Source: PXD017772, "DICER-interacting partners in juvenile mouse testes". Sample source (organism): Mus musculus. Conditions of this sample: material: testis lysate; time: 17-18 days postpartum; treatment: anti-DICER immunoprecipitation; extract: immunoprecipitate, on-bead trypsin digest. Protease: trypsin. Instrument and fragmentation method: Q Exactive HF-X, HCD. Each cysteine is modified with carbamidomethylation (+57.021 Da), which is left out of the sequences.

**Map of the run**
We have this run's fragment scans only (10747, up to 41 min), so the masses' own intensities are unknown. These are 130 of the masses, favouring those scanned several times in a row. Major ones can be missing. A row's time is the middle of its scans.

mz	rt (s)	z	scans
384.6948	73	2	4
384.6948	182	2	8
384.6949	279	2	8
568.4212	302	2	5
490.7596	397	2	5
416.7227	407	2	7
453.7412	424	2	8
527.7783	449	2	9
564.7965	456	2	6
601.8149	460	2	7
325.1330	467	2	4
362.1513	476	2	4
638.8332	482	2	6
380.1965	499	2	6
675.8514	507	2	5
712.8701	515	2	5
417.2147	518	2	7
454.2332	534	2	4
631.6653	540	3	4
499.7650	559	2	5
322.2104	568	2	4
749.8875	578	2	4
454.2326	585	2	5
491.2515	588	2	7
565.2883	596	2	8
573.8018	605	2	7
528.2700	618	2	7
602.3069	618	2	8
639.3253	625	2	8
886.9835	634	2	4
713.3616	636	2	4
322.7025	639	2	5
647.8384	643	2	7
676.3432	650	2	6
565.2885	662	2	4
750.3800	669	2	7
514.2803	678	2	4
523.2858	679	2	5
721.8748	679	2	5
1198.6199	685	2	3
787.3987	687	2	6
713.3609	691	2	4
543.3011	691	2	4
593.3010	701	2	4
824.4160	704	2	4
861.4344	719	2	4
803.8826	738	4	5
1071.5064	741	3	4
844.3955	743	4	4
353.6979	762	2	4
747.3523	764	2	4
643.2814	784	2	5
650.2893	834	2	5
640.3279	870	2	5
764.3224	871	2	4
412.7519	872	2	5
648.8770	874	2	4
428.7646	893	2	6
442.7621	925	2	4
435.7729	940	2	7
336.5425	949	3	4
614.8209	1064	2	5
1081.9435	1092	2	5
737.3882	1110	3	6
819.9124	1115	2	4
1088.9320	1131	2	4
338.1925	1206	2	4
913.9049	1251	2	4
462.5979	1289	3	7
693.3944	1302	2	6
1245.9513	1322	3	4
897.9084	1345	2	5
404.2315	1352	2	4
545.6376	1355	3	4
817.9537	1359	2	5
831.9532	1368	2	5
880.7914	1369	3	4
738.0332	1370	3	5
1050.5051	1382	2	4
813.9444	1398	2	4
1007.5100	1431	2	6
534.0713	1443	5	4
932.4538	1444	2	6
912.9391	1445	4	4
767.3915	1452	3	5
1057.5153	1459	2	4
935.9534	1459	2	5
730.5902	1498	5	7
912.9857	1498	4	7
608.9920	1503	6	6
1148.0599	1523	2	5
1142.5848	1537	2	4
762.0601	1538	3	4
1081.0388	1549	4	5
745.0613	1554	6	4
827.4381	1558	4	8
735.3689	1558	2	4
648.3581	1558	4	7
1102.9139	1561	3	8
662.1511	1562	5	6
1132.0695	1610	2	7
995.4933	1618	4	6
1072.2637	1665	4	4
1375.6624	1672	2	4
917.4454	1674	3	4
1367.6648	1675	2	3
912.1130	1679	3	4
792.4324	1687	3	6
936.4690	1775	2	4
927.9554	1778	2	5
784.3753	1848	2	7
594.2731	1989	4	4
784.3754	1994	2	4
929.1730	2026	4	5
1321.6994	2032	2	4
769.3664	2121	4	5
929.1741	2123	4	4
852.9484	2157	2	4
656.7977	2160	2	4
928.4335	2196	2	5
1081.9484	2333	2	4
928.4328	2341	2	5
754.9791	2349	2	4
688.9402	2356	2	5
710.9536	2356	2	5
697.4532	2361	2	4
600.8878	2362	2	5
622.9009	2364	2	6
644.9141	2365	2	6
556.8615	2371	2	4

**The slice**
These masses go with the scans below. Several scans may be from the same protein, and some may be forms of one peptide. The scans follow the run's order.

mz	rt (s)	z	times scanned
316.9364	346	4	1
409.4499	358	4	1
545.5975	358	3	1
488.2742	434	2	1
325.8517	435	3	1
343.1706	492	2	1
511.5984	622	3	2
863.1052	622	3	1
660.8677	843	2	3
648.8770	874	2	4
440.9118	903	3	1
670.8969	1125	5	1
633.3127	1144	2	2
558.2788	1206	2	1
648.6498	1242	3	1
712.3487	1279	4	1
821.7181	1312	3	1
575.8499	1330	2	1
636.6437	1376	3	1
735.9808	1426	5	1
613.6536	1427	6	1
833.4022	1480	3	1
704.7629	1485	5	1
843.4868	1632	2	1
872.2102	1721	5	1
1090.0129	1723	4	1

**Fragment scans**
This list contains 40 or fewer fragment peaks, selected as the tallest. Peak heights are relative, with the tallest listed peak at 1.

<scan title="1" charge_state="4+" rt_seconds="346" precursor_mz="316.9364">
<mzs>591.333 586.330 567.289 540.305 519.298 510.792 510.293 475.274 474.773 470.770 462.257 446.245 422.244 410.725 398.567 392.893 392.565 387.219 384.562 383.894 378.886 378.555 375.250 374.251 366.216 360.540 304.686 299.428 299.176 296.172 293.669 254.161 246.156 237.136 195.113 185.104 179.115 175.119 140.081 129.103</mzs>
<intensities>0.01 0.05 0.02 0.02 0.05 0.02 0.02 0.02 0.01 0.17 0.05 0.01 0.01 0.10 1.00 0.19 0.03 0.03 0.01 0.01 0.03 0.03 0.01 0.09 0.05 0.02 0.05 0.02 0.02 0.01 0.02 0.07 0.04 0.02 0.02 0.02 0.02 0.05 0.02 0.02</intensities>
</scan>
Matched peaks:
m/z 175.119: y1
m/z 246.156: y2
m/z 374.251: y3
m/z 586.330: y5
m/z 293.669: y5²⁺
m/z 470.770: y8²⁺
m/z 366.216: y9³⁺
m/z 398.567: y10³⁺
m/z 299.176: y10⁴⁺
m/z 446.245: b8²⁺
m/z 510.293: b9²⁺
m/z 179.115: y3-NH3²⁺
m/z 462.257: y8-NH3²⁺
m/z 540.305: y9-NH3²⁺
m/z 422.244: prec³⁺
m/z 254.161: internal-PR
m/z 567.289: internal-PTRPD
m/z 299.428: y10⁴⁺+i
m/z 510.792: b9²⁺+i
Shortlist:
1) APRPTRPDKAR, very high, 99%
From: Large ribosomal subunit protein eL15 (Rpl15, Q9CZM2)

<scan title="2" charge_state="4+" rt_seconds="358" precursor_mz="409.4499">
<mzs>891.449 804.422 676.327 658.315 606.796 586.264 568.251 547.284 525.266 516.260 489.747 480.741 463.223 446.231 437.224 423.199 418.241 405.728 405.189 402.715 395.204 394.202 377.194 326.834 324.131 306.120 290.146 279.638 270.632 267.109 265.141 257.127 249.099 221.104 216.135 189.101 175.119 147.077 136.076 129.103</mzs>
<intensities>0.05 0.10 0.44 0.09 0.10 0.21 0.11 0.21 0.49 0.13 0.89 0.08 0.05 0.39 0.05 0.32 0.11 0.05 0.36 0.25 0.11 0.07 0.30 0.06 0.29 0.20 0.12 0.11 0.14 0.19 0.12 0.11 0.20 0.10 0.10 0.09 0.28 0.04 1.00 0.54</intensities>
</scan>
Matched peaks:
m/z 175.119: y1
m/z 290.146: y2
m/z 418.241: y3
m/z 547.284: y4
m/z 676.327: y5
m/z 804.422: y6
m/z 402.715: y6²⁺
m/z 891.449: y7
m/z 446.231: y7²⁺
m/z 489.747: y8²⁺
m/z 326.834: y8³⁺
m/z 525.266: y9²⁺
m/z 606.796: y10²⁺
m/z 267.109: b2
m/z 324.131: b3
m/z 423.199: b4
m/z 586.264: b5
m/z 265.141: y4-H2O²⁺
m/z 658.315: y5-H2O
m/z 394.202: y6-NH3²⁺
m/z 437.224: y7-H2O²⁺
m/z 480.741: y8-H2O²⁺
m/z 516.260: y9-H2O²⁺
m/z 249.099: b2-H2O
m/z 306.120: b3-H2O
m/z 568.251: b5-H2O
m/z 395.204: a4
m/z 405.189: prec-NH3⁴⁺
m/z 216.135: internal-SK
m/z 136.076: Y immonium
Shortlist:
1) EHGVYASSKEEKDR, very high, 99%
From: Pre-mRNA-splicing factor ATP-dependent RNA helicase PRP16 (Dhx38, Q80X98)

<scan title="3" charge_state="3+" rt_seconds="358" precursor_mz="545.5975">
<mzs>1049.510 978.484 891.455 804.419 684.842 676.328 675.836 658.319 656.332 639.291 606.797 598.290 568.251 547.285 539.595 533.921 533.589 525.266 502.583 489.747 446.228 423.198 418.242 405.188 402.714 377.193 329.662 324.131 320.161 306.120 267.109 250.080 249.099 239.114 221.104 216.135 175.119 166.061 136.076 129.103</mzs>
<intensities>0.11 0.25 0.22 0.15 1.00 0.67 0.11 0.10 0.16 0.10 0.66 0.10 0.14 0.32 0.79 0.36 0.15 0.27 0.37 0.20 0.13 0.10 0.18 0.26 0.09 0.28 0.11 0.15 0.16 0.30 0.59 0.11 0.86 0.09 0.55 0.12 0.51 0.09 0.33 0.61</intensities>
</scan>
The same neutral mass as scan 2, at another charge and at about the same time. The peaks in common include that scan's y5, y6, y6²⁺, y7, y7²⁺, y8²⁺, y9²⁺ and y10²⁺.
Matched peaks:
m/z 175.119: y1
m/z 418.242: y3
m/z 547.285: y4
m/z 676.328: y5
m/z 804.419: y6
m/z 402.714: y6²⁺
m/z 891.455: y7
m/z 446.228: y7²⁺
m/z 978.484: y8
m/z 489.747: y8²⁺
m/z 525.266: y9²⁺
m/z 606.797: y10²⁺
m/z 656.332: y11²⁺
m/z 684.842: y12²⁺
m/z 502.583: y13³⁺
m/z 267.109: b2
m/z 324.131: b3
m/z 423.198: b4
m/z 658.319: y5-H2O
m/z 329.662: y5-H2O²⁺
m/z 598.290: y10-NH3²⁺
m/z 675.836: y12-H2O²⁺
m/z 249.099: b2-H2O
m/z 306.120: b3-H2O
m/z 405.188: b4-H2O
m/z 568.251: b5-H2O
m/z 639.291: b6-H2O
m/z 239.114: a2
m/z 539.595: prec-H2O³⁺
m/z 216.135: internal-SK
m/z 320.161: internal-GVY
m/z 136.076: Y immonium
Shortlist:
1) EHGVYASSKEEKDR, very high, 99%
From: Pre-mRNA-splicing factor ATP-dependent RNA helicase PRP16 (Dhx38, Q80X98)

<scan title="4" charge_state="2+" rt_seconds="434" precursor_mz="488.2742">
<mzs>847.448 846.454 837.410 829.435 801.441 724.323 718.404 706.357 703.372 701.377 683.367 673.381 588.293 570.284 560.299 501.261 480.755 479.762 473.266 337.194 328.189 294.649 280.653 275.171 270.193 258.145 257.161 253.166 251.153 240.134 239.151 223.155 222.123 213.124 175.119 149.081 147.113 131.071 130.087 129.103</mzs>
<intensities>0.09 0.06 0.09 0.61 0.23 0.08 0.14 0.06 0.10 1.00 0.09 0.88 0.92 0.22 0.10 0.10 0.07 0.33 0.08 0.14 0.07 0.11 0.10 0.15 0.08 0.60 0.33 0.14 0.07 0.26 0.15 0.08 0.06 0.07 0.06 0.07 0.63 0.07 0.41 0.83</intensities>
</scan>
Matched peaks:
m/z 147.113: y1
m/z 275.171: y2
m/z 706.357: y6
m/z 270.193: b2
m/z 501.261: b4
m/z 588.293: b5
m/z 294.649: b5²⁺
m/z 701.377: b6
m/z 829.435: b7
m/z 129.103: y1-H2O
m/z 130.087: y1-NH3
m/z 257.161: y2-H2O
m/z 258.145: y2-NH3
m/z 253.166: b2-NH3
m/z 570.284: b5-H2O
m/z 683.367: b6-H2O
m/z 473.266: a4
m/z 560.299: a5
m/z 673.381: a6
m/z 801.441: a7
m/z 479.762: prec-NH3²⁺
Shortlist:
1) LRCASIQK, very high, 99%
From: Albumin (ALB, P02769, Bos taurus), a common contaminant

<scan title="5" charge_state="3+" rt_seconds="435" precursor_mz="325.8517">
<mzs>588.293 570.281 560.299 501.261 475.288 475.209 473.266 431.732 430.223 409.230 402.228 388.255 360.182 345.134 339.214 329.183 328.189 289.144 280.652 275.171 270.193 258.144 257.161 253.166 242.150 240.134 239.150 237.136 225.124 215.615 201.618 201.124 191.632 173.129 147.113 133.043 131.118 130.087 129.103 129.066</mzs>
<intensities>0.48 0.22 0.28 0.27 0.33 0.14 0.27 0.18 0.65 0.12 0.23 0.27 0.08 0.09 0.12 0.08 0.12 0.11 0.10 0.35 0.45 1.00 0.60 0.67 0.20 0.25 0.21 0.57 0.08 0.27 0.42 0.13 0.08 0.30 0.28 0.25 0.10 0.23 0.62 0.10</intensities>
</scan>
The same neutral mass as scan 4, in a different charge state and at about the same time. The peaks in common include scan 4's b2, b4, b5, y1 and y2.
Matched peaks:
m/z 147.113: y1
m/z 275.171: y2
m/z 388.255: y3
m/z 475.288: y4
m/z 431.732: y7²⁺
m/z 270.193: b2
m/z 430.223: b3
m/z 215.615: b3²⁺
m/z 501.261: b4
m/z 588.293: b5
m/z 129.103: y1-H2O
m/z 130.087: y1-NH3
m/z 257.161: y2-H2O
m/z 258.144: y2-NH3
m/z 253.166: b2-NH3
m/z 570.281: b5-H2O
m/z 402.228: a3
m/z 473.266: a4
m/z 560.299: a5
m/z 173.129: internal-SI-CO
m/z 201.124: internal-SI
m/z 242.150: internal-IQ
m/z 329.183: internal-SIQ
m/z 475.209: internal-RCAS
m/z 133.043: C(cam) immonium
Shortlist:
1) LRCASIQK, very high, 99%
From: Albumin (ALB, P02769, Bos taurus), a common contaminant

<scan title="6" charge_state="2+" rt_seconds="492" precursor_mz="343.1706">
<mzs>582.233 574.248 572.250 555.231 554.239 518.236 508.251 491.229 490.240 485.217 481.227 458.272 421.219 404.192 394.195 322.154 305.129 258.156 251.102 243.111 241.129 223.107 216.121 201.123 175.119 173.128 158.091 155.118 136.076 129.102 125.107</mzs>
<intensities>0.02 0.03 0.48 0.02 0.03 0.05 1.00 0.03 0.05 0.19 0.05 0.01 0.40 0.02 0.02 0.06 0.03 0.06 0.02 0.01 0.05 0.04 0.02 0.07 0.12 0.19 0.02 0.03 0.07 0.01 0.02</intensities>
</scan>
Matched peaks: nothing assigned
Shortlist: unidentified

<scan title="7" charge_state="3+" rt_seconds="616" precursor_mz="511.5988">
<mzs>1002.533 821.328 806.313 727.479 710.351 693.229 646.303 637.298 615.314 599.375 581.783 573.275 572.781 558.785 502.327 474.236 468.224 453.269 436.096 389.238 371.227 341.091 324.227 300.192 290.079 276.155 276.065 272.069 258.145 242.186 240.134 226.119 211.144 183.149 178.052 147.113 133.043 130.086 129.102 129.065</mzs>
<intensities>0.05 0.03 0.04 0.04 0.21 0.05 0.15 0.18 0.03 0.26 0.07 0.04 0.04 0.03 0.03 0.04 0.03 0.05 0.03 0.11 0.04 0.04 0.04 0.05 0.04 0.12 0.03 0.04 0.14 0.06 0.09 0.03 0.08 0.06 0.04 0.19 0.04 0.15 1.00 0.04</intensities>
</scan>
Matched peaks:
m/z 147.113: y1
m/z 276.155: y2
m/z 389.238: y3
m/z 502.327: y4
m/z 599.375: y5
m/z 300.192: y5²⁺
m/z 727.479: y6
m/z 1002.533: y8
m/z 581.783: y9²⁺
m/z 646.303: y10²⁺
m/z 710.351: y11²⁺
m/z 242.186: b2
m/z 371.227: b3
m/z 806.313: b6
m/z 572.781: b9²⁺
m/z 129.102: y1-H2O
m/z 130.086: y1-NH3
m/z 258.145: y2-H2O
m/z 573.275: y9-NH3²⁺
m/z 637.298: y10-H2O²⁺
m/z 183.149: internal-PL-CO
m/z 211.144: internal-PL
m/z 272.069: internal-EC-H2O
m/z 276.065: internal-CD
m/z 290.079: internal-EC
m/z 324.227: internal-PLL
m/z 436.096: internal-CCD
m/z 453.269: internal-PLLE
m/z 133.043: C(cam) immonium
Shortlist:
1) LKECCDKPLLEK, very high, 99%
From: Albumin (ALB, P02769, Bos taurus), a common contaminant

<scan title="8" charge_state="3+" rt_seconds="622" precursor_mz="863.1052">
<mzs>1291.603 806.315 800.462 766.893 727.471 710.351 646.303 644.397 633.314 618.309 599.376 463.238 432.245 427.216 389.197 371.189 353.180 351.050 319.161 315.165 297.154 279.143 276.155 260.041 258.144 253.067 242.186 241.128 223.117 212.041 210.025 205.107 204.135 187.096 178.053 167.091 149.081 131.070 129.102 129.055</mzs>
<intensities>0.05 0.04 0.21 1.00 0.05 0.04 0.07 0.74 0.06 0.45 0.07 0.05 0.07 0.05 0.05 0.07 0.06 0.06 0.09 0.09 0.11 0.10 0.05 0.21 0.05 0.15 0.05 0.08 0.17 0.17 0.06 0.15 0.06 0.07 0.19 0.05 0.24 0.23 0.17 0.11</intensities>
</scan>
Matched peaks:
m/z 276.155: y2
m/z 242.186: b2
m/z 806.315: b6
m/z 129.102: y1-H2O
m/z 258.144: y2-H2O
Shortlist:
1) LKECCDKPLLEKSHCIAEVEK as its M+1 isotope, low, 60%
From: Albumin (ALB, P02769, Bos taurus), a common contaminant, if the peptide is right

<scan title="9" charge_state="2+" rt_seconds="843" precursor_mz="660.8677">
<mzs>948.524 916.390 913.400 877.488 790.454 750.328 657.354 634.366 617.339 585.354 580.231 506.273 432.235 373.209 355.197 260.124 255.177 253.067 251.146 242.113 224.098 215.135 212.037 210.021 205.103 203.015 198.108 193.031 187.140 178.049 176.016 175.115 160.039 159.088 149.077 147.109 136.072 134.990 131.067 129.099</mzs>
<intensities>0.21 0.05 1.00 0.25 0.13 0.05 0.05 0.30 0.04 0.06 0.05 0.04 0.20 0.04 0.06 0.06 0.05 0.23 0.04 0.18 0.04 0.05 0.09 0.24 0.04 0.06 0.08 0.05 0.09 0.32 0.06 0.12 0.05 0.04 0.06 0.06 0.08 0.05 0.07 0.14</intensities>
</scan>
Matched peaks:
m/z 634.366: y5
m/z 790.454: y7
m/z 877.488: y8
m/z 948.524: y9
m/z 260.124: b3
m/z 373.209: b4
m/z 617.339: y5-NH3
m/z 242.113: b3-H2O
m/z 355.197: b4-H2O
Shortlist:
1) ASTLASGVPSRFK, high, 90%

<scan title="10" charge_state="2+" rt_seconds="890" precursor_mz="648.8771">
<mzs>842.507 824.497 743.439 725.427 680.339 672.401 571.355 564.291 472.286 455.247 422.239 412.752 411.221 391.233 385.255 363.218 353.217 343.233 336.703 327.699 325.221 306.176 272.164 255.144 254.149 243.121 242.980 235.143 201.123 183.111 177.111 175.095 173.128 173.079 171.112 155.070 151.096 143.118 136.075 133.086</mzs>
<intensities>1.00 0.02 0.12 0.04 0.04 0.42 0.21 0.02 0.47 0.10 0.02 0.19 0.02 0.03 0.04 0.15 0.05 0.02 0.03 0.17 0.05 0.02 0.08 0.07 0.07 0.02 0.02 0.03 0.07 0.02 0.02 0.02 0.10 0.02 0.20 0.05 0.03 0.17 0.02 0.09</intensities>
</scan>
Matched peaks: nothing assigned
Shortlist: not identified

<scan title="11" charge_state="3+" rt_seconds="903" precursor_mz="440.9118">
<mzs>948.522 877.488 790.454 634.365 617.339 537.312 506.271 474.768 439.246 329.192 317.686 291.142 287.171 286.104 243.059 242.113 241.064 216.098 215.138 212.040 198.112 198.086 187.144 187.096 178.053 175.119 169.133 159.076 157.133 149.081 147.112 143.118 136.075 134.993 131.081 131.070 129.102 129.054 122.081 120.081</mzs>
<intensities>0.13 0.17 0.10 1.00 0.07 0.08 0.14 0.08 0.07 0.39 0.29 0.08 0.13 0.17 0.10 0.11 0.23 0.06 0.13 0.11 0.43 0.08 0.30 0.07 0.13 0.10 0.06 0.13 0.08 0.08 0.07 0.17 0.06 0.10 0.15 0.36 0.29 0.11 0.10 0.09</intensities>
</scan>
Same neutral mass as scan 9, at another charge. Recurring here: that scan's y5, y7, y8 and y9.
Matched peaks:
m/z 147.112: y1
m/z 537.312: y4
m/z 634.365: y5
m/z 317.686: y5²⁺
m/z 790.454: y7
m/z 877.488: y8
m/z 439.246: y8²⁺
m/z 948.522: y9
m/z 474.768: y9²⁺
m/z 159.076: b2
m/z 129.102: y1-H2O
m/z 617.339: y5-NH3
m/z 242.113: b3-H2O
m/z 131.081: a2
m/z 198.086: internal-ASG-H2O
m/z 216.098: internal-ASG
m/z 120.081: F immonium
Shortlist:
1) ASTLASGVPSRFK, very high, 99%

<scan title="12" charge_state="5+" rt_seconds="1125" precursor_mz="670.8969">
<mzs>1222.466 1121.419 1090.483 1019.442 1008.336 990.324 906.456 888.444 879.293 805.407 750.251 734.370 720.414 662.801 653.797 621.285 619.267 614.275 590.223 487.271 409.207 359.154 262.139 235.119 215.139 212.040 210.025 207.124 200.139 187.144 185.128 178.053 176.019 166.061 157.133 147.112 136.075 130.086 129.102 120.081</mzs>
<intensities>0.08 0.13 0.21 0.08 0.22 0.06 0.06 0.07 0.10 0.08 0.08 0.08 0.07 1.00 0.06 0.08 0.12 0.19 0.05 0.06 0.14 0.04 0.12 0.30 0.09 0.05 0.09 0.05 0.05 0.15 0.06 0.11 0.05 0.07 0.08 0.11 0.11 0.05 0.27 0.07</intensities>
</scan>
Matched peaks:
m/z 147.112: y1
m/z 262.139: y2
m/z 409.207: y3
m/z 1019.442: y8
m/z 1090.483: y9
m/z 614.275: y10²⁺
m/z 662.801: y11²⁺
m/z 185.128: b2
m/z 734.370: b6
m/z 805.407: b7
m/z 906.456: b8
m/z 129.102: y1-H2O
m/z 130.086: y1-NH3
m/z 653.797: y11-H2O²⁺
m/z 888.444: b8-H2O
m/z 157.133: a2
m/z 187.144: internal-TL-CO
m/z 200.139: internal-AK
m/z 207.124: internal-PH-CO
m/z 215.139: internal-TL
m/z 235.119: internal-PH
m/z 359.154: internal-KDD
m/z 120.081: F immonium
m/z 136.075: Y immonium
Shortlist:
1) LAKEYEATLEECCAKDDPHACYSTVFDK, high, 90%
From: Albumin (ALB, P02769, Bos taurus), a common contaminant

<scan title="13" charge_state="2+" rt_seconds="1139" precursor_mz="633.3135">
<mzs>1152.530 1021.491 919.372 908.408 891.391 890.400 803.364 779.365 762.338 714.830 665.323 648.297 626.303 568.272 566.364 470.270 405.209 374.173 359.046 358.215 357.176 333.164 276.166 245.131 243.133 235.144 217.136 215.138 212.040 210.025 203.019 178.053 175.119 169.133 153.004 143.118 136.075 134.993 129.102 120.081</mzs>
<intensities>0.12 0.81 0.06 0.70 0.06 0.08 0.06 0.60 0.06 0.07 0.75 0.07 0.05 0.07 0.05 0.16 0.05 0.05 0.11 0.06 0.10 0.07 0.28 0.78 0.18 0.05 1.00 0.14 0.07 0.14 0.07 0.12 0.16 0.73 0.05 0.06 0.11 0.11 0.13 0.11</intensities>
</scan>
Matched peaks:
m/z 175.119: y1
m/z 276.166: y2
m/z 405.209: y3
m/z 568.272: y4
m/z 665.323: y5
m/z 333.164: y5²⁺
m/z 779.365: y6
m/z 908.408: y7
m/z 1021.491: y8
m/z 1152.530: y9
m/z 245.131: b2
m/z 358.215: b3
m/z 648.297: y5-NH3
m/z 762.338: y6-NH3
m/z 890.400: y7-H2O
m/z 217.136: a2
m/z 215.138: internal-IE-CO
m/z 243.133: internal-IE
m/z 357.176: internal-IEN
m/z 374.173: internal-MIE
m/z 136.075: Y immonium
Shortlist:
1) LMIENPYETR, very high, 99%
From: Protein unc-119 homolog B (Unc119b, Q8C4B4)

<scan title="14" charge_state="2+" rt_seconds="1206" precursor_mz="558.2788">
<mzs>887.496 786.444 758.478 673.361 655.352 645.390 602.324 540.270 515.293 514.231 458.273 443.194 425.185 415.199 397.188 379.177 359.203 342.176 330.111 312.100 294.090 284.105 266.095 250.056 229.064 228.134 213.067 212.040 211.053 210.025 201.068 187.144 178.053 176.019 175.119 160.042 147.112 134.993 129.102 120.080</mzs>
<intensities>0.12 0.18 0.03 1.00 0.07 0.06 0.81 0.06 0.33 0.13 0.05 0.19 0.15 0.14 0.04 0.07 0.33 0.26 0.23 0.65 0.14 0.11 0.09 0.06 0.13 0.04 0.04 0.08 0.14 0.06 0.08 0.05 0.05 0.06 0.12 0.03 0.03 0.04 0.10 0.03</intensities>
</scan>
Matched peaks:
m/z 175.119: y1
m/z 359.203: y3
m/z 458.273: y4
m/z 515.293: y5
m/z 673.361: y7
m/z 443.194: b4
m/z 342.176: y3-NH3
m/z 655.352: y7-H2O
m/z 425.185: b4-H2O
m/z 228.134: internal-AGV
Shortlist:
1) GDNRSAGVPSR, very high, 98%
From: Polypyrimidine tract-binding protein 1 (Ptbp1, P17225)

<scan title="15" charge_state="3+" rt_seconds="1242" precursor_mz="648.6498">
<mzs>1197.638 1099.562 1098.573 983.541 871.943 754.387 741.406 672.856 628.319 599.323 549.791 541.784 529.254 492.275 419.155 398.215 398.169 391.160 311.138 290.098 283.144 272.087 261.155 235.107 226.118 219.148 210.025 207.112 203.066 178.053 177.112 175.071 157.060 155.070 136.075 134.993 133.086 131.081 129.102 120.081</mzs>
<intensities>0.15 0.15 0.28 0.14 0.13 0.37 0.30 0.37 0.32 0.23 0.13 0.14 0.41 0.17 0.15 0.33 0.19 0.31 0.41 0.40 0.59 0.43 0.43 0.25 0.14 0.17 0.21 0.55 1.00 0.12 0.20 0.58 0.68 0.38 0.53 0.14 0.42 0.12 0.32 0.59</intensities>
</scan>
Matched peaks:
m/z 261.155: y2
m/z 131.081: y2²⁺
m/z 398.215: y3
m/z 529.254: y4
m/z 628.319: y5
m/z 741.406: y6
m/z 983.541: y8
m/z 492.275: y8²⁺
m/z 1098.573: y9
m/z 549.791: y9²⁺
m/z 1197.638: y10
m/z 599.323: y10²⁺
m/z 672.856: y11²⁺
m/z 754.387: y12²⁺
m/z 203.066: b2
m/z 290.098: b3
m/z 129.102: y1-H2O
m/z 272.087: b3-H2O
m/z 419.155: b4-H2O
m/z 175.071: a2
m/z 207.112: internal-SF-CO
m/z 235.107: internal-SF
m/z 283.144: internal-FY-CO
m/z 311.138: internal-FY
m/z 398.169: internal-SFY
m/z 120.081: F immonium
m/z 136.075: Y immonium
Shortlist:
1) SDSFYFVDNKLVMHNK, very high, 99%
From: Protein unc-119 homolog B (Unc119b, Q8C4B4)

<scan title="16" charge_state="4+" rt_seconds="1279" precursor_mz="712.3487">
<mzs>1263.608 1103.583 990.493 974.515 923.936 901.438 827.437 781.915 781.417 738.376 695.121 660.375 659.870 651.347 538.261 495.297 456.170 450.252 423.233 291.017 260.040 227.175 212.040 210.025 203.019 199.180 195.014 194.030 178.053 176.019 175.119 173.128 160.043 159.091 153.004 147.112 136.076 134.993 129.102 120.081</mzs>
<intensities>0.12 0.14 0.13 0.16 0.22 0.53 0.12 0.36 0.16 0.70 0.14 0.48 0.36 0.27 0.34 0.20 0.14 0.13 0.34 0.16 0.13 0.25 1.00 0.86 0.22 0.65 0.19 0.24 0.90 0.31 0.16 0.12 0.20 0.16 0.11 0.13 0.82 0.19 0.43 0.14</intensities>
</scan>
Matched peaks:
m/z 175.119: y1
m/z 423.233: y3
m/z 538.261: y4
m/z 651.347: y5
m/z 738.376: y6
m/z 901.438: y7
m/z 827.437: b7
m/z 990.493: b8
m/z 1103.583: b9
m/z 1263.608: b10
m/z 923.936: b15²⁺
m/z 456.170: internal-PEDN
m/z 120.081: F immonium
m/z 136.076: Y immonium
Shortlist:
1) LNRVTENYLCKPEDNVYSIDFTR, very high, 99%
From: Protein unc-119 homolog B (Unc119b, Q8C4B4)

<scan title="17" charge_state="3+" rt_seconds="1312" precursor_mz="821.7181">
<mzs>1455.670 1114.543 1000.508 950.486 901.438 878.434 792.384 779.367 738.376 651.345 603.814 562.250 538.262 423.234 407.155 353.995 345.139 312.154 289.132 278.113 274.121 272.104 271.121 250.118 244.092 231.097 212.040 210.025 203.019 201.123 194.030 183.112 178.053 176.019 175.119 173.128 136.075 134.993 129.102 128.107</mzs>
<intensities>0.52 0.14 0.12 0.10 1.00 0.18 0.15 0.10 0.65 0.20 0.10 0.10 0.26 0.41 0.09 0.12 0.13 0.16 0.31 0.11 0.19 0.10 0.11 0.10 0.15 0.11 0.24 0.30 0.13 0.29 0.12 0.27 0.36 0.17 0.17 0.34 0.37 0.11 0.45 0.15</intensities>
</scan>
Relative to scan 16, this peptide measures about 383.23 Da lighter. Recurring here: that scan's y1, y3, y4, y5, y6 and y7.
Matched peaks:
m/z 175.119: y1
m/z 423.234: y3
m/z 538.262: y4
m/z 651.345: y5
m/z 738.376: y6
m/z 901.438: y7
m/z 1000.508: y8
m/z 1114.543: y9
m/z 1455.670: y12
m/z 792.384: y13²⁺
m/z 201.123: b2
m/z 183.112: b2-H2O
m/z 312.154: b3-H2O
m/z 173.128: a2
m/z 231.097: internal-TE
m/z 244.092: internal-EN
m/z 250.118: internal-NY-CO
m/z 274.121: internal-LC
m/z 278.113: internal-NY
m/z 289.132: internal-CK
m/z 345.139: internal-TEN
m/z 407.155: internal-ENY
m/z 136.075: Y immonium
Shortlist:
1) VTENYLCKPEDNVYSIDFTR, very high, 99%
From: Protein unc-119 homolog B (Unc119b, Q8C4B4)

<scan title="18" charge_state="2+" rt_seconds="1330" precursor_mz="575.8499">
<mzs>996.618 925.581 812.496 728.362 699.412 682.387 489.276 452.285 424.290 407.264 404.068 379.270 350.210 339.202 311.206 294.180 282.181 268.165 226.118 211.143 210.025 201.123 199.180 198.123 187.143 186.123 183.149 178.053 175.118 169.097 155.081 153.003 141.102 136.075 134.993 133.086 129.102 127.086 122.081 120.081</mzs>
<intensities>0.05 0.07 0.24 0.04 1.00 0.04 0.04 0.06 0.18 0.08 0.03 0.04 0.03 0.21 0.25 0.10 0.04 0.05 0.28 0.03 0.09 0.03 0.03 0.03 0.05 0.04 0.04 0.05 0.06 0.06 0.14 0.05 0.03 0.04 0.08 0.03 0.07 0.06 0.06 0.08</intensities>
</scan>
Matched peaks:
m/z 175.118: y1
m/z 489.276: y5
m/z 699.412: y7
m/z 350.210: y7²⁺
m/z 812.496: y8
m/z 925.581: y9
m/z 996.618: y10
m/z 155.081: b2
m/z 226.118: b3
m/z 339.202: b4
m/z 452.285: b5
m/z 682.387: y7-NH3
m/z 127.086: a2
m/z 198.123: a3
m/z 311.206: a4
m/z 424.290: a5
m/z 141.102: internal-PA-CO
m/z 169.097: internal-PA
m/z 183.149: internal-LP-CO
m/z 201.123: internal-LS
m/z 211.143: internal-LP
m/z 282.181: internal-PAL
Shortlist:
1) GPALLPLSAGVR, very high, 99%
From: Tesmin (Tesmin, Q9WTJ6)

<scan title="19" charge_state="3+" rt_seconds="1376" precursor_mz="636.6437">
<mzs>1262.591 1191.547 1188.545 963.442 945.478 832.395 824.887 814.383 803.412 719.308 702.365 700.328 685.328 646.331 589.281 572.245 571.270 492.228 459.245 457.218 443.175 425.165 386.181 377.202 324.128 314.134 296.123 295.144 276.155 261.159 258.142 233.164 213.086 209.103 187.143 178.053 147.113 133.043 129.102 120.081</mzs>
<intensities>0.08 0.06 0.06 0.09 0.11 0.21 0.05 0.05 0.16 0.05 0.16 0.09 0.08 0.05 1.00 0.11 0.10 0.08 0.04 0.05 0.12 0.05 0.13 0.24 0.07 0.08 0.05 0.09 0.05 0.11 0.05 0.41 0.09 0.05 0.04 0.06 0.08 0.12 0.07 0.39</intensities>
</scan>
Matched peaks:
m/z 147.113: y1
m/z 276.155: y2
m/z 377.202: y3
m/z 492.228: y4
m/z 589.281: y5
m/z 295.144: y5²⁺
m/z 702.365: y6
m/z 803.412: y7
m/z 963.442: y8
m/z 1191.547: y10
m/z 1262.591: y11
m/z 700.328: y12²⁺
m/z 261.159: b2
m/z 646.331: b5
m/z 832.395: b7
m/z 945.478: b8
m/z 129.102: y1-H2O
m/z 258.142: y2-H2O
m/z 571.270: y5-H2O
m/z 814.383: b7-H2O
m/z 1188.545: b10-H2O
m/z 233.164: a2
m/z 209.103: internal-HA
m/z 213.086: internal-PD
m/z 296.123: internal-PDT-H2O
m/z 314.134: internal-PDT
m/z 324.128: internal-HAD
m/z 386.181: internal-TFH
m/z 443.175: internal-PDTE
m/z 457.218: internal-TFHA
m/z 120.081: F immonium
m/z 133.043: C(cam) immonium
Shortlist:
1) LFTFHADICTLPDTEK, very high, 99%
From: Albumin (ALB, P02769, Bos taurus), a common contaminant

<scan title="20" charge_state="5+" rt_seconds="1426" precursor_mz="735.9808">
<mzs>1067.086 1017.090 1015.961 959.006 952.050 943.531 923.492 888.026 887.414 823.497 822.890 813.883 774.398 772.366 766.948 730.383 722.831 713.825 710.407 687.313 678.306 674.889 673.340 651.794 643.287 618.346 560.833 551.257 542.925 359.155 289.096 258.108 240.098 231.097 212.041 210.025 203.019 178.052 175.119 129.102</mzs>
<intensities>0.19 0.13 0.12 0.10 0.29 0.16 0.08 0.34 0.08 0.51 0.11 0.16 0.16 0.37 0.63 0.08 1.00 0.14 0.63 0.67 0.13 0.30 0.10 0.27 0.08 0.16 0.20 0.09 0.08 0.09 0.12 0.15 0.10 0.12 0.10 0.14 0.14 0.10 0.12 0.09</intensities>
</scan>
Matched peaks:
m/z 175.119: y1
m/z 560.833: y9²⁺
m/z 618.346: y10²⁺
m/z 674.889: y11²⁺
m/z 710.407: y12²⁺
m/z 766.948: y13²⁺
m/z 823.497: y14²⁺
m/z 952.050: y16²⁺
m/z 1067.086: y18²⁺
m/z 774.398: b7
m/z 551.257: b10²⁺
m/z 651.794: b13²⁺
m/z 687.313: b14²⁺
m/z 722.831: b15²⁺
m/z 772.366: b16²⁺
m/z 822.890: b17²⁺
m/z 887.414: b18²⁺
m/z 1015.961: b20²⁺
m/z 943.531: y16-NH3²⁺
m/z 643.287: b13-NH3²⁺
m/z 678.306: b14-H2O²⁺
m/z 713.825: b15-H2O²⁺
m/z 813.883: b17-H2O²⁺
m/z 231.097: internal-TE
m/z 240.098: internal-EQ-H2O
m/z 258.108: internal-EQ
m/z 359.155: internal-TEQ
Shortlist:
1) RQGPPHTPDDGSGAAVTEQELLALDTIRPEHVLR, very high, 99%
From: Protein unc-119 homolog B (Unc119b, Q8C4B4)

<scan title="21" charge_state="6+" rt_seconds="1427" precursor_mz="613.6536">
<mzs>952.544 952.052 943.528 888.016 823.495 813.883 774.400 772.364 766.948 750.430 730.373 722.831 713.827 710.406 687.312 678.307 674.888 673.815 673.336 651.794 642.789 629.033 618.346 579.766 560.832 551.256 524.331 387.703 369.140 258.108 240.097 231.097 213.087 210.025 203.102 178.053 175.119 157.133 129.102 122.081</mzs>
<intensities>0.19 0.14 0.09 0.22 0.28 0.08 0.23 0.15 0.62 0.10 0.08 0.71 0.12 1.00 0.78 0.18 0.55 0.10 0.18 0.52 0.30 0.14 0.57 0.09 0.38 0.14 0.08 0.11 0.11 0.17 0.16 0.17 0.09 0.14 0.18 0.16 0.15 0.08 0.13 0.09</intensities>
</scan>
Matched peaks:
m/z 175.119: y1
m/z 524.331: y4
m/z 750.430: y6
m/z 560.832: y9²⁺
m/z 618.346: y10²⁺
m/z 674.888: y11²⁺
m/z 710.406: y12²⁺
m/z 766.948: y13²⁺
m/z 823.495: y14²⁺
m/z 888.016: y15²⁺
m/z 774.400: b7
m/z 387.703: b7²⁺
m/z 551.256: b10²⁺
m/z 579.766: b11²⁺
m/z 651.794: b13²⁺
m/z 687.312: b14²⁺
m/z 722.831: b15²⁺
m/z 772.364: b16²⁺
m/z 943.528: y16-NH3²⁺
m/z 642.789: b13-H2O²⁺
m/z 678.307: b14-H2O²⁺
m/z 713.827: b15-H2O²⁺
m/z 813.883: b17-H2O²⁺
m/z 203.102: internal-TE-CO
m/z 213.087: internal-PD
m/z 231.097: internal-TE
m/z 240.097: internal-EQ-H2O
m/z 258.108: internal-EQ
Shortlist:
1) RQGPPHTPDDGSGAAVTEQELLALDTIRPEHVLR as its M+1 isotope, very high, 98%
From: Protein unc-119 homolog B (Unc119b, Q8C4B4)

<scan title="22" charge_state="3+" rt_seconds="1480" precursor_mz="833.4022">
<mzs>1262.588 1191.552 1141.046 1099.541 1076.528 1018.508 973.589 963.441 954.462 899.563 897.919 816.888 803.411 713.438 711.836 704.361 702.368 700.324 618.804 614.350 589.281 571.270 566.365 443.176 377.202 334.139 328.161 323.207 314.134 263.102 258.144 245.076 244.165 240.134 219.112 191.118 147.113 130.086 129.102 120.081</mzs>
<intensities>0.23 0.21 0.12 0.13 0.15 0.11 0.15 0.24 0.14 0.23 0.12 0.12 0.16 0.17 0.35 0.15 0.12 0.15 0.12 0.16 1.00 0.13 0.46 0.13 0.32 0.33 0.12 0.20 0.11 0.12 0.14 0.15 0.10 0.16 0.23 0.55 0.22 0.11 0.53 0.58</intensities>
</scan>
Compared with scan 19, the neutral mass is about 590.28 Da heavier. Recurring here: scan 19's y3, y5, y6, y7, y8, y10, y11 and y12²⁺.
Matched peaks:
m/z 147.113: y1
m/z 377.202: y3
m/z 589.281: y5
m/z 702.368: y6
m/z 803.411: y7
m/z 963.441: y8
m/z 1076.528: y9
m/z 1191.552: y10
m/z 1262.588: y11
m/z 700.324: y12²⁺
m/z 897.919: y15²⁺
m/z 954.462: y16²⁺
m/z 1018.508: y17²⁺
m/z 219.112: b2
m/z 334.139: b3
m/z 704.361: b6
m/z 1099.541: b9
m/z 618.804: b10²⁺
m/z 711.836: b12²⁺
m/z 129.102: y1-H2O
m/z 130.086: y1-NH3
m/z 258.144: y2-H2O
m/z 571.270: y5-H2O
m/z 191.118: a2
m/z 245.076: internal-DE
m/z 263.102: internal-FD
m/z 314.134: internal-PDT
m/z 443.176: internal-PDTE
m/z 120.081: F immonium
Shortlist:
1) AFDEKLFTFHADICTLPDTEK, very high, 99%
From: Albumin (ALB, P02769, Bos taurus), a common contaminant

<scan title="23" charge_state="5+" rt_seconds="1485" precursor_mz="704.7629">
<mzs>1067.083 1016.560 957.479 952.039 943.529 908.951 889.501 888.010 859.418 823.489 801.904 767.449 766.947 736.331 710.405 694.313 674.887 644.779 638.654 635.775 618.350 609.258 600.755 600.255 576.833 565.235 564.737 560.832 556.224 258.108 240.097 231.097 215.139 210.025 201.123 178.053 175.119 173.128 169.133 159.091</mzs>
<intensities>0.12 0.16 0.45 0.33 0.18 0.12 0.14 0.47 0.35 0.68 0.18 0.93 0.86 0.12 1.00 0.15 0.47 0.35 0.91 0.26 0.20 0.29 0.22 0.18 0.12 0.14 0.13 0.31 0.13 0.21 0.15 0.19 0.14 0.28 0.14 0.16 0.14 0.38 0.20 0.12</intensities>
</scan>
Against scan 20, the neutral mass is about 156.09 Da lighter. Recurring here: that scan's y9²⁺, y10²⁺, y11²⁺, y12²⁺, y13²⁺, y14²⁺, y16²⁺ and y18²⁺. Moved by the same mass, divided by the ion's charge: scan 20's b14²⁺ to 609.258 (b13²⁺ here), b15²⁺ to 644.779 (b14²⁺ here), b16²⁺ to 694.313 (b15²⁺ here).
Matched peaks:
m/z 175.119: y1
m/z 560.832: y9²⁺
m/z 618.350: y10²⁺
m/z 674.887: y11²⁺
m/z 710.405: y12²⁺
m/z 766.947: y13²⁺
m/z 823.489: y14²⁺
m/z 888.010: y15²⁺
m/z 952.039: y16²⁺
m/z 1016.560: y17²⁺
m/z 1067.083: y18²⁺
m/z 609.258: b13²⁺
m/z 644.779: b14²⁺
m/z 694.313: b15²⁺
m/z 889.501: y7-NH3
m/z 943.529: y16-NH3²⁺
m/z 564.737: b12-H2O²⁺
m/z 565.235: b12-NH3²⁺
m/z 600.255: b13-H2O²⁺
m/z 635.775: b14-H2O²⁺
m/z 173.128: internal-VT-CO
m/z 201.123: internal-VT
m/z 215.139: internal-TI
m/z 231.097: internal-TE
m/z 240.097: internal-EQ-H2O
m/z 258.108: internal-EQ
m/z 600.755: b13-H2O²⁺+i
m/z 767.449: y13²⁺+i
Shortlist:
1) QGPPHTPDDGSGAAVTEQELLALDTIRPEHVLR, high, 90%
From: Protein unc-119 homolog B (Unc119b, Q8C4B4)

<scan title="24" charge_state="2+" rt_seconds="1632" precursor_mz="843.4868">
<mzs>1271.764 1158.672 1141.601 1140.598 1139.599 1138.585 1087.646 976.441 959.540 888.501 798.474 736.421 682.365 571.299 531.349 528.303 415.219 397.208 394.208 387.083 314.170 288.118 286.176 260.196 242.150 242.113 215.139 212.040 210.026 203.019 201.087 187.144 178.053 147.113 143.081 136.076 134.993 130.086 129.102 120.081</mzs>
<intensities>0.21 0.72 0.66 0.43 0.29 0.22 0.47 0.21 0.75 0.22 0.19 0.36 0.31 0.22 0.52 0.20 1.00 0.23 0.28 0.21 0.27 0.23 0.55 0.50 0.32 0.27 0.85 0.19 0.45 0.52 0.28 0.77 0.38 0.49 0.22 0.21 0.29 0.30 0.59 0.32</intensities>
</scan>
Matched peaks:
m/z 147.113: y1
m/z 260.196: y2
m/z 531.349: y5
m/z 888.501: y8
m/z 959.540: y9
m/z 1158.672: y11
m/z 1271.764: y12
m/z 736.421: y14²⁺
m/z 215.139: b2
m/z 286.176: b3
m/z 415.219: b4
m/z 528.303: b5
m/z 798.474: b8
m/z 129.102: y1-H2O
m/z 130.086: y1-NH3
m/z 397.208: b4-H2O
m/z 187.144: a2
m/z 201.087: internal-AE
m/z 314.170: internal-LAE
Shortlist:
1) TLAEIAKAELDGTILK, very high, 99%
From: Paraspeckle component 1 (Pspc1, Q8R326)

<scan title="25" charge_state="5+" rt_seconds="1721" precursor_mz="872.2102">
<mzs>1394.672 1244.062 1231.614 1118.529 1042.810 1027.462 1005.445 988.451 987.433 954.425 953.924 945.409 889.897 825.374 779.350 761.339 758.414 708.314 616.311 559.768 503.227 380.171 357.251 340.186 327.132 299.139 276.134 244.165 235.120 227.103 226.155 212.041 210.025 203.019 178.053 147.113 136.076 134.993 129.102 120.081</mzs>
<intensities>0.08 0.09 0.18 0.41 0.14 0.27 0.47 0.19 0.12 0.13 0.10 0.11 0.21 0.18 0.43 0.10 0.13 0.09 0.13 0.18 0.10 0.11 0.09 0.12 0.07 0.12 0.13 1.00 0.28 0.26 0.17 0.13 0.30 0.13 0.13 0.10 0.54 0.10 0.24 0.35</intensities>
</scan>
Matched peaks:
m/z 147.113: y1
m/z 244.165: y2
m/z 357.251: y3
m/z 825.374: y14²⁺
m/z 889.897: y15²⁺
m/z 953.924: y16²⁺
m/z 1027.462: y17²⁺
m/z 1244.062: y21²⁺
m/z 988.451: y25³⁺
m/z 1042.810: y26³⁺
m/z 235.120: b2
m/z 708.314: b5
m/z 779.350: b6
m/z 1005.445: b8
m/z 503.227: b8²⁺
m/z 1118.529: b9
m/z 559.768: b9²⁺
m/z 1231.614: b10
m/z 616.311: b10²⁺
m/z 1394.672: b11
m/z 129.102: y1-H2O
m/z 226.155: y2-H2O
m/z 945.409: y16-NH3²⁺
m/z 380.171: b3-H2O
m/z 761.339: b6-H2O
m/z 987.433: b8-H2O
m/z 227.103: internal-PE
m/z 276.134: internal-FQ
m/z 299.139: internal-YY-CO
m/z 327.132: internal-YY
m/z 340.186: internal-PEL
m/z 120.081: F immonium
m/z 136.076: Y immonium
m/z 954.425: y16²⁺+i
Shortlist:
1) HPYFYAPELLYYANKYNGVFQECCQAEDKGACLLPK, high, 90%
From: Albumin (ALB, P02769, Bos taurus), a common contaminant

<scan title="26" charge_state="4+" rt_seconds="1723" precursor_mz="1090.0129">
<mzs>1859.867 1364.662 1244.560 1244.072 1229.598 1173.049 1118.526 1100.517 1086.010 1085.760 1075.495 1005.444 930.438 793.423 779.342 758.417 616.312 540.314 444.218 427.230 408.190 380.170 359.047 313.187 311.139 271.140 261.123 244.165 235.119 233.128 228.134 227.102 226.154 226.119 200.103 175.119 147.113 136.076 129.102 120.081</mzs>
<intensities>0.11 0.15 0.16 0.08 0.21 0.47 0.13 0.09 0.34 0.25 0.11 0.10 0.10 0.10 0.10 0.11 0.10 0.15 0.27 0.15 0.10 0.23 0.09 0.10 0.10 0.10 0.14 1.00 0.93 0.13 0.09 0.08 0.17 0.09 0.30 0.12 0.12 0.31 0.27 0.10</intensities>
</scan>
The same neutral mass as scan 25, in a different charge state and at about the same time. Recurring here: that scan's b2, b6, b8, b9, b10²⁺, y1, y2 and y21²⁺.
Matched peaks:
m/z 147.113: y1
m/z 244.165: y2
m/z 758.417: y7
m/z 1244.072: y21²⁺
m/z 235.119: b2
m/z 779.342: b6
m/z 1005.444: b8
m/z 1118.526: b9
m/z 616.312: b10²⁺
m/z 129.102: y1-H2O
m/z 226.154: y2-H2O
m/z 380.170: b3-H2O
m/z 1100.517: b9-H2O
m/z 1085.760: prec-NH3⁴⁺
m/z 200.103: internal-QA
m/z 227.102: internal-PE
m/z 233.128: internal-PY-CO
m/z 261.123: internal-PY
m/z 271.140: internal-NGV
m/z 311.139: internal-YF
m/z 408.190: internal-PYF
m/z 120.081: F immonium
m/z 136.076: Y immonium
m/z 1086.010: prec-NH3⁴⁺+i
Shortlist:
1) HPYFYAPELLYYANKYNGVFQECCQAEDKGACLLPK, high, 90%
From: Albumin (ALB, P02769, Bos taurus), a common contaminant

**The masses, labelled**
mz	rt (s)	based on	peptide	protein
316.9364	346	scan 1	APRPTRPDKAR	Rpl15
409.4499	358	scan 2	EHGVYASSKEEKDR	Dhx38
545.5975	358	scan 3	EHGVYASSKEEKDR	Dhx38
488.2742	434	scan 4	LRCASIQK	ALB of Bos taurus, a contaminant
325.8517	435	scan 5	LRCASIQK	ALB of Bos taurus, a contaminant
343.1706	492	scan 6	unknown	-
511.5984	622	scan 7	LKECCDKPLLEK	ALB of Bos taurus, a contaminant
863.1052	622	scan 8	LKECCDKPLLEKSHCIAEVEK as its M+1 isotope (uncertain)	ALB of Bos taurus, a contaminant, if the peptide is right
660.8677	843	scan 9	ASTLASGVPSRFK	-
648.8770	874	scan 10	unknown	-
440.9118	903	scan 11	ASTLASGVPSRFK	-
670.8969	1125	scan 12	LAKEYEATLEECCAKDDPHACYSTVFDK	ALB of Bos taurus, a contaminant
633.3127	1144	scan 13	LMIENPYETR	Unc119b
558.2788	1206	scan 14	GDNRSAGVPSR	Ptbp1
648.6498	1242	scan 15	SDSFYFVDNKLVMHNK	Unc119b
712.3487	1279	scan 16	LNRVTENYLCKPEDNVYSIDFTR	Unc119b
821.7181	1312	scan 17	VTENYLCKPEDNVYSIDFTR	Unc119b
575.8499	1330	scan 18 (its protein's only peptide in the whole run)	GPALLPLSAGVR	Tesmin (rests on one peptide)
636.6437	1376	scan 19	LFTFHADICTLPDTEK	ALB of Bos taurus, a contaminant
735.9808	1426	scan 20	RQGPPHTPDDGSGAAVTEQELLALDTIRPEHVLR	Unc119b
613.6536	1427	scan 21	RQGPPHTPDDGSGAAVTEQELLALDTIRPEHVLR as its M+1 isotope	Unc119b
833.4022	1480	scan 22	AFDEKLFTFHADICTLPDTEK	ALB of Bos taurus, a contaminant
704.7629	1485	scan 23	QGPPHTPDDGSGAAVTEQELLALDTIRPEHVLR	Unc119b
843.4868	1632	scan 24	TLAEIAKAELDGTILK	Pspc1
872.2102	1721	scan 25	HPYFYAPELLYYANKYNGVFQECCQAEDKGACLLPK	ALB of Bos taurus, a contaminant
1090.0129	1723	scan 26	HPYFYAPELLYYANKYNGVFQECCQAEDKGACLLPK	ALB of Bos taurus, a contaminant

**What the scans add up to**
- Scans 4, 5, 7, 12, 19, 22, 25 and 26: 6 peptides of Albumin (ALB, P02769, Bos taurus), a common contaminant. These scans cover residues 169-204, 221-228, 298-309, 372-399 and 524-544 of its 607 residues. Scan 8 may belong here too.
- Scans 13, 15, 16, 17, 20, 21 and 23: 6 peptides of Protein unc-119 homolog B (Unc119b, Q8C4B4). These scans cover residues 42-98 and 217-242 of its 251 residues.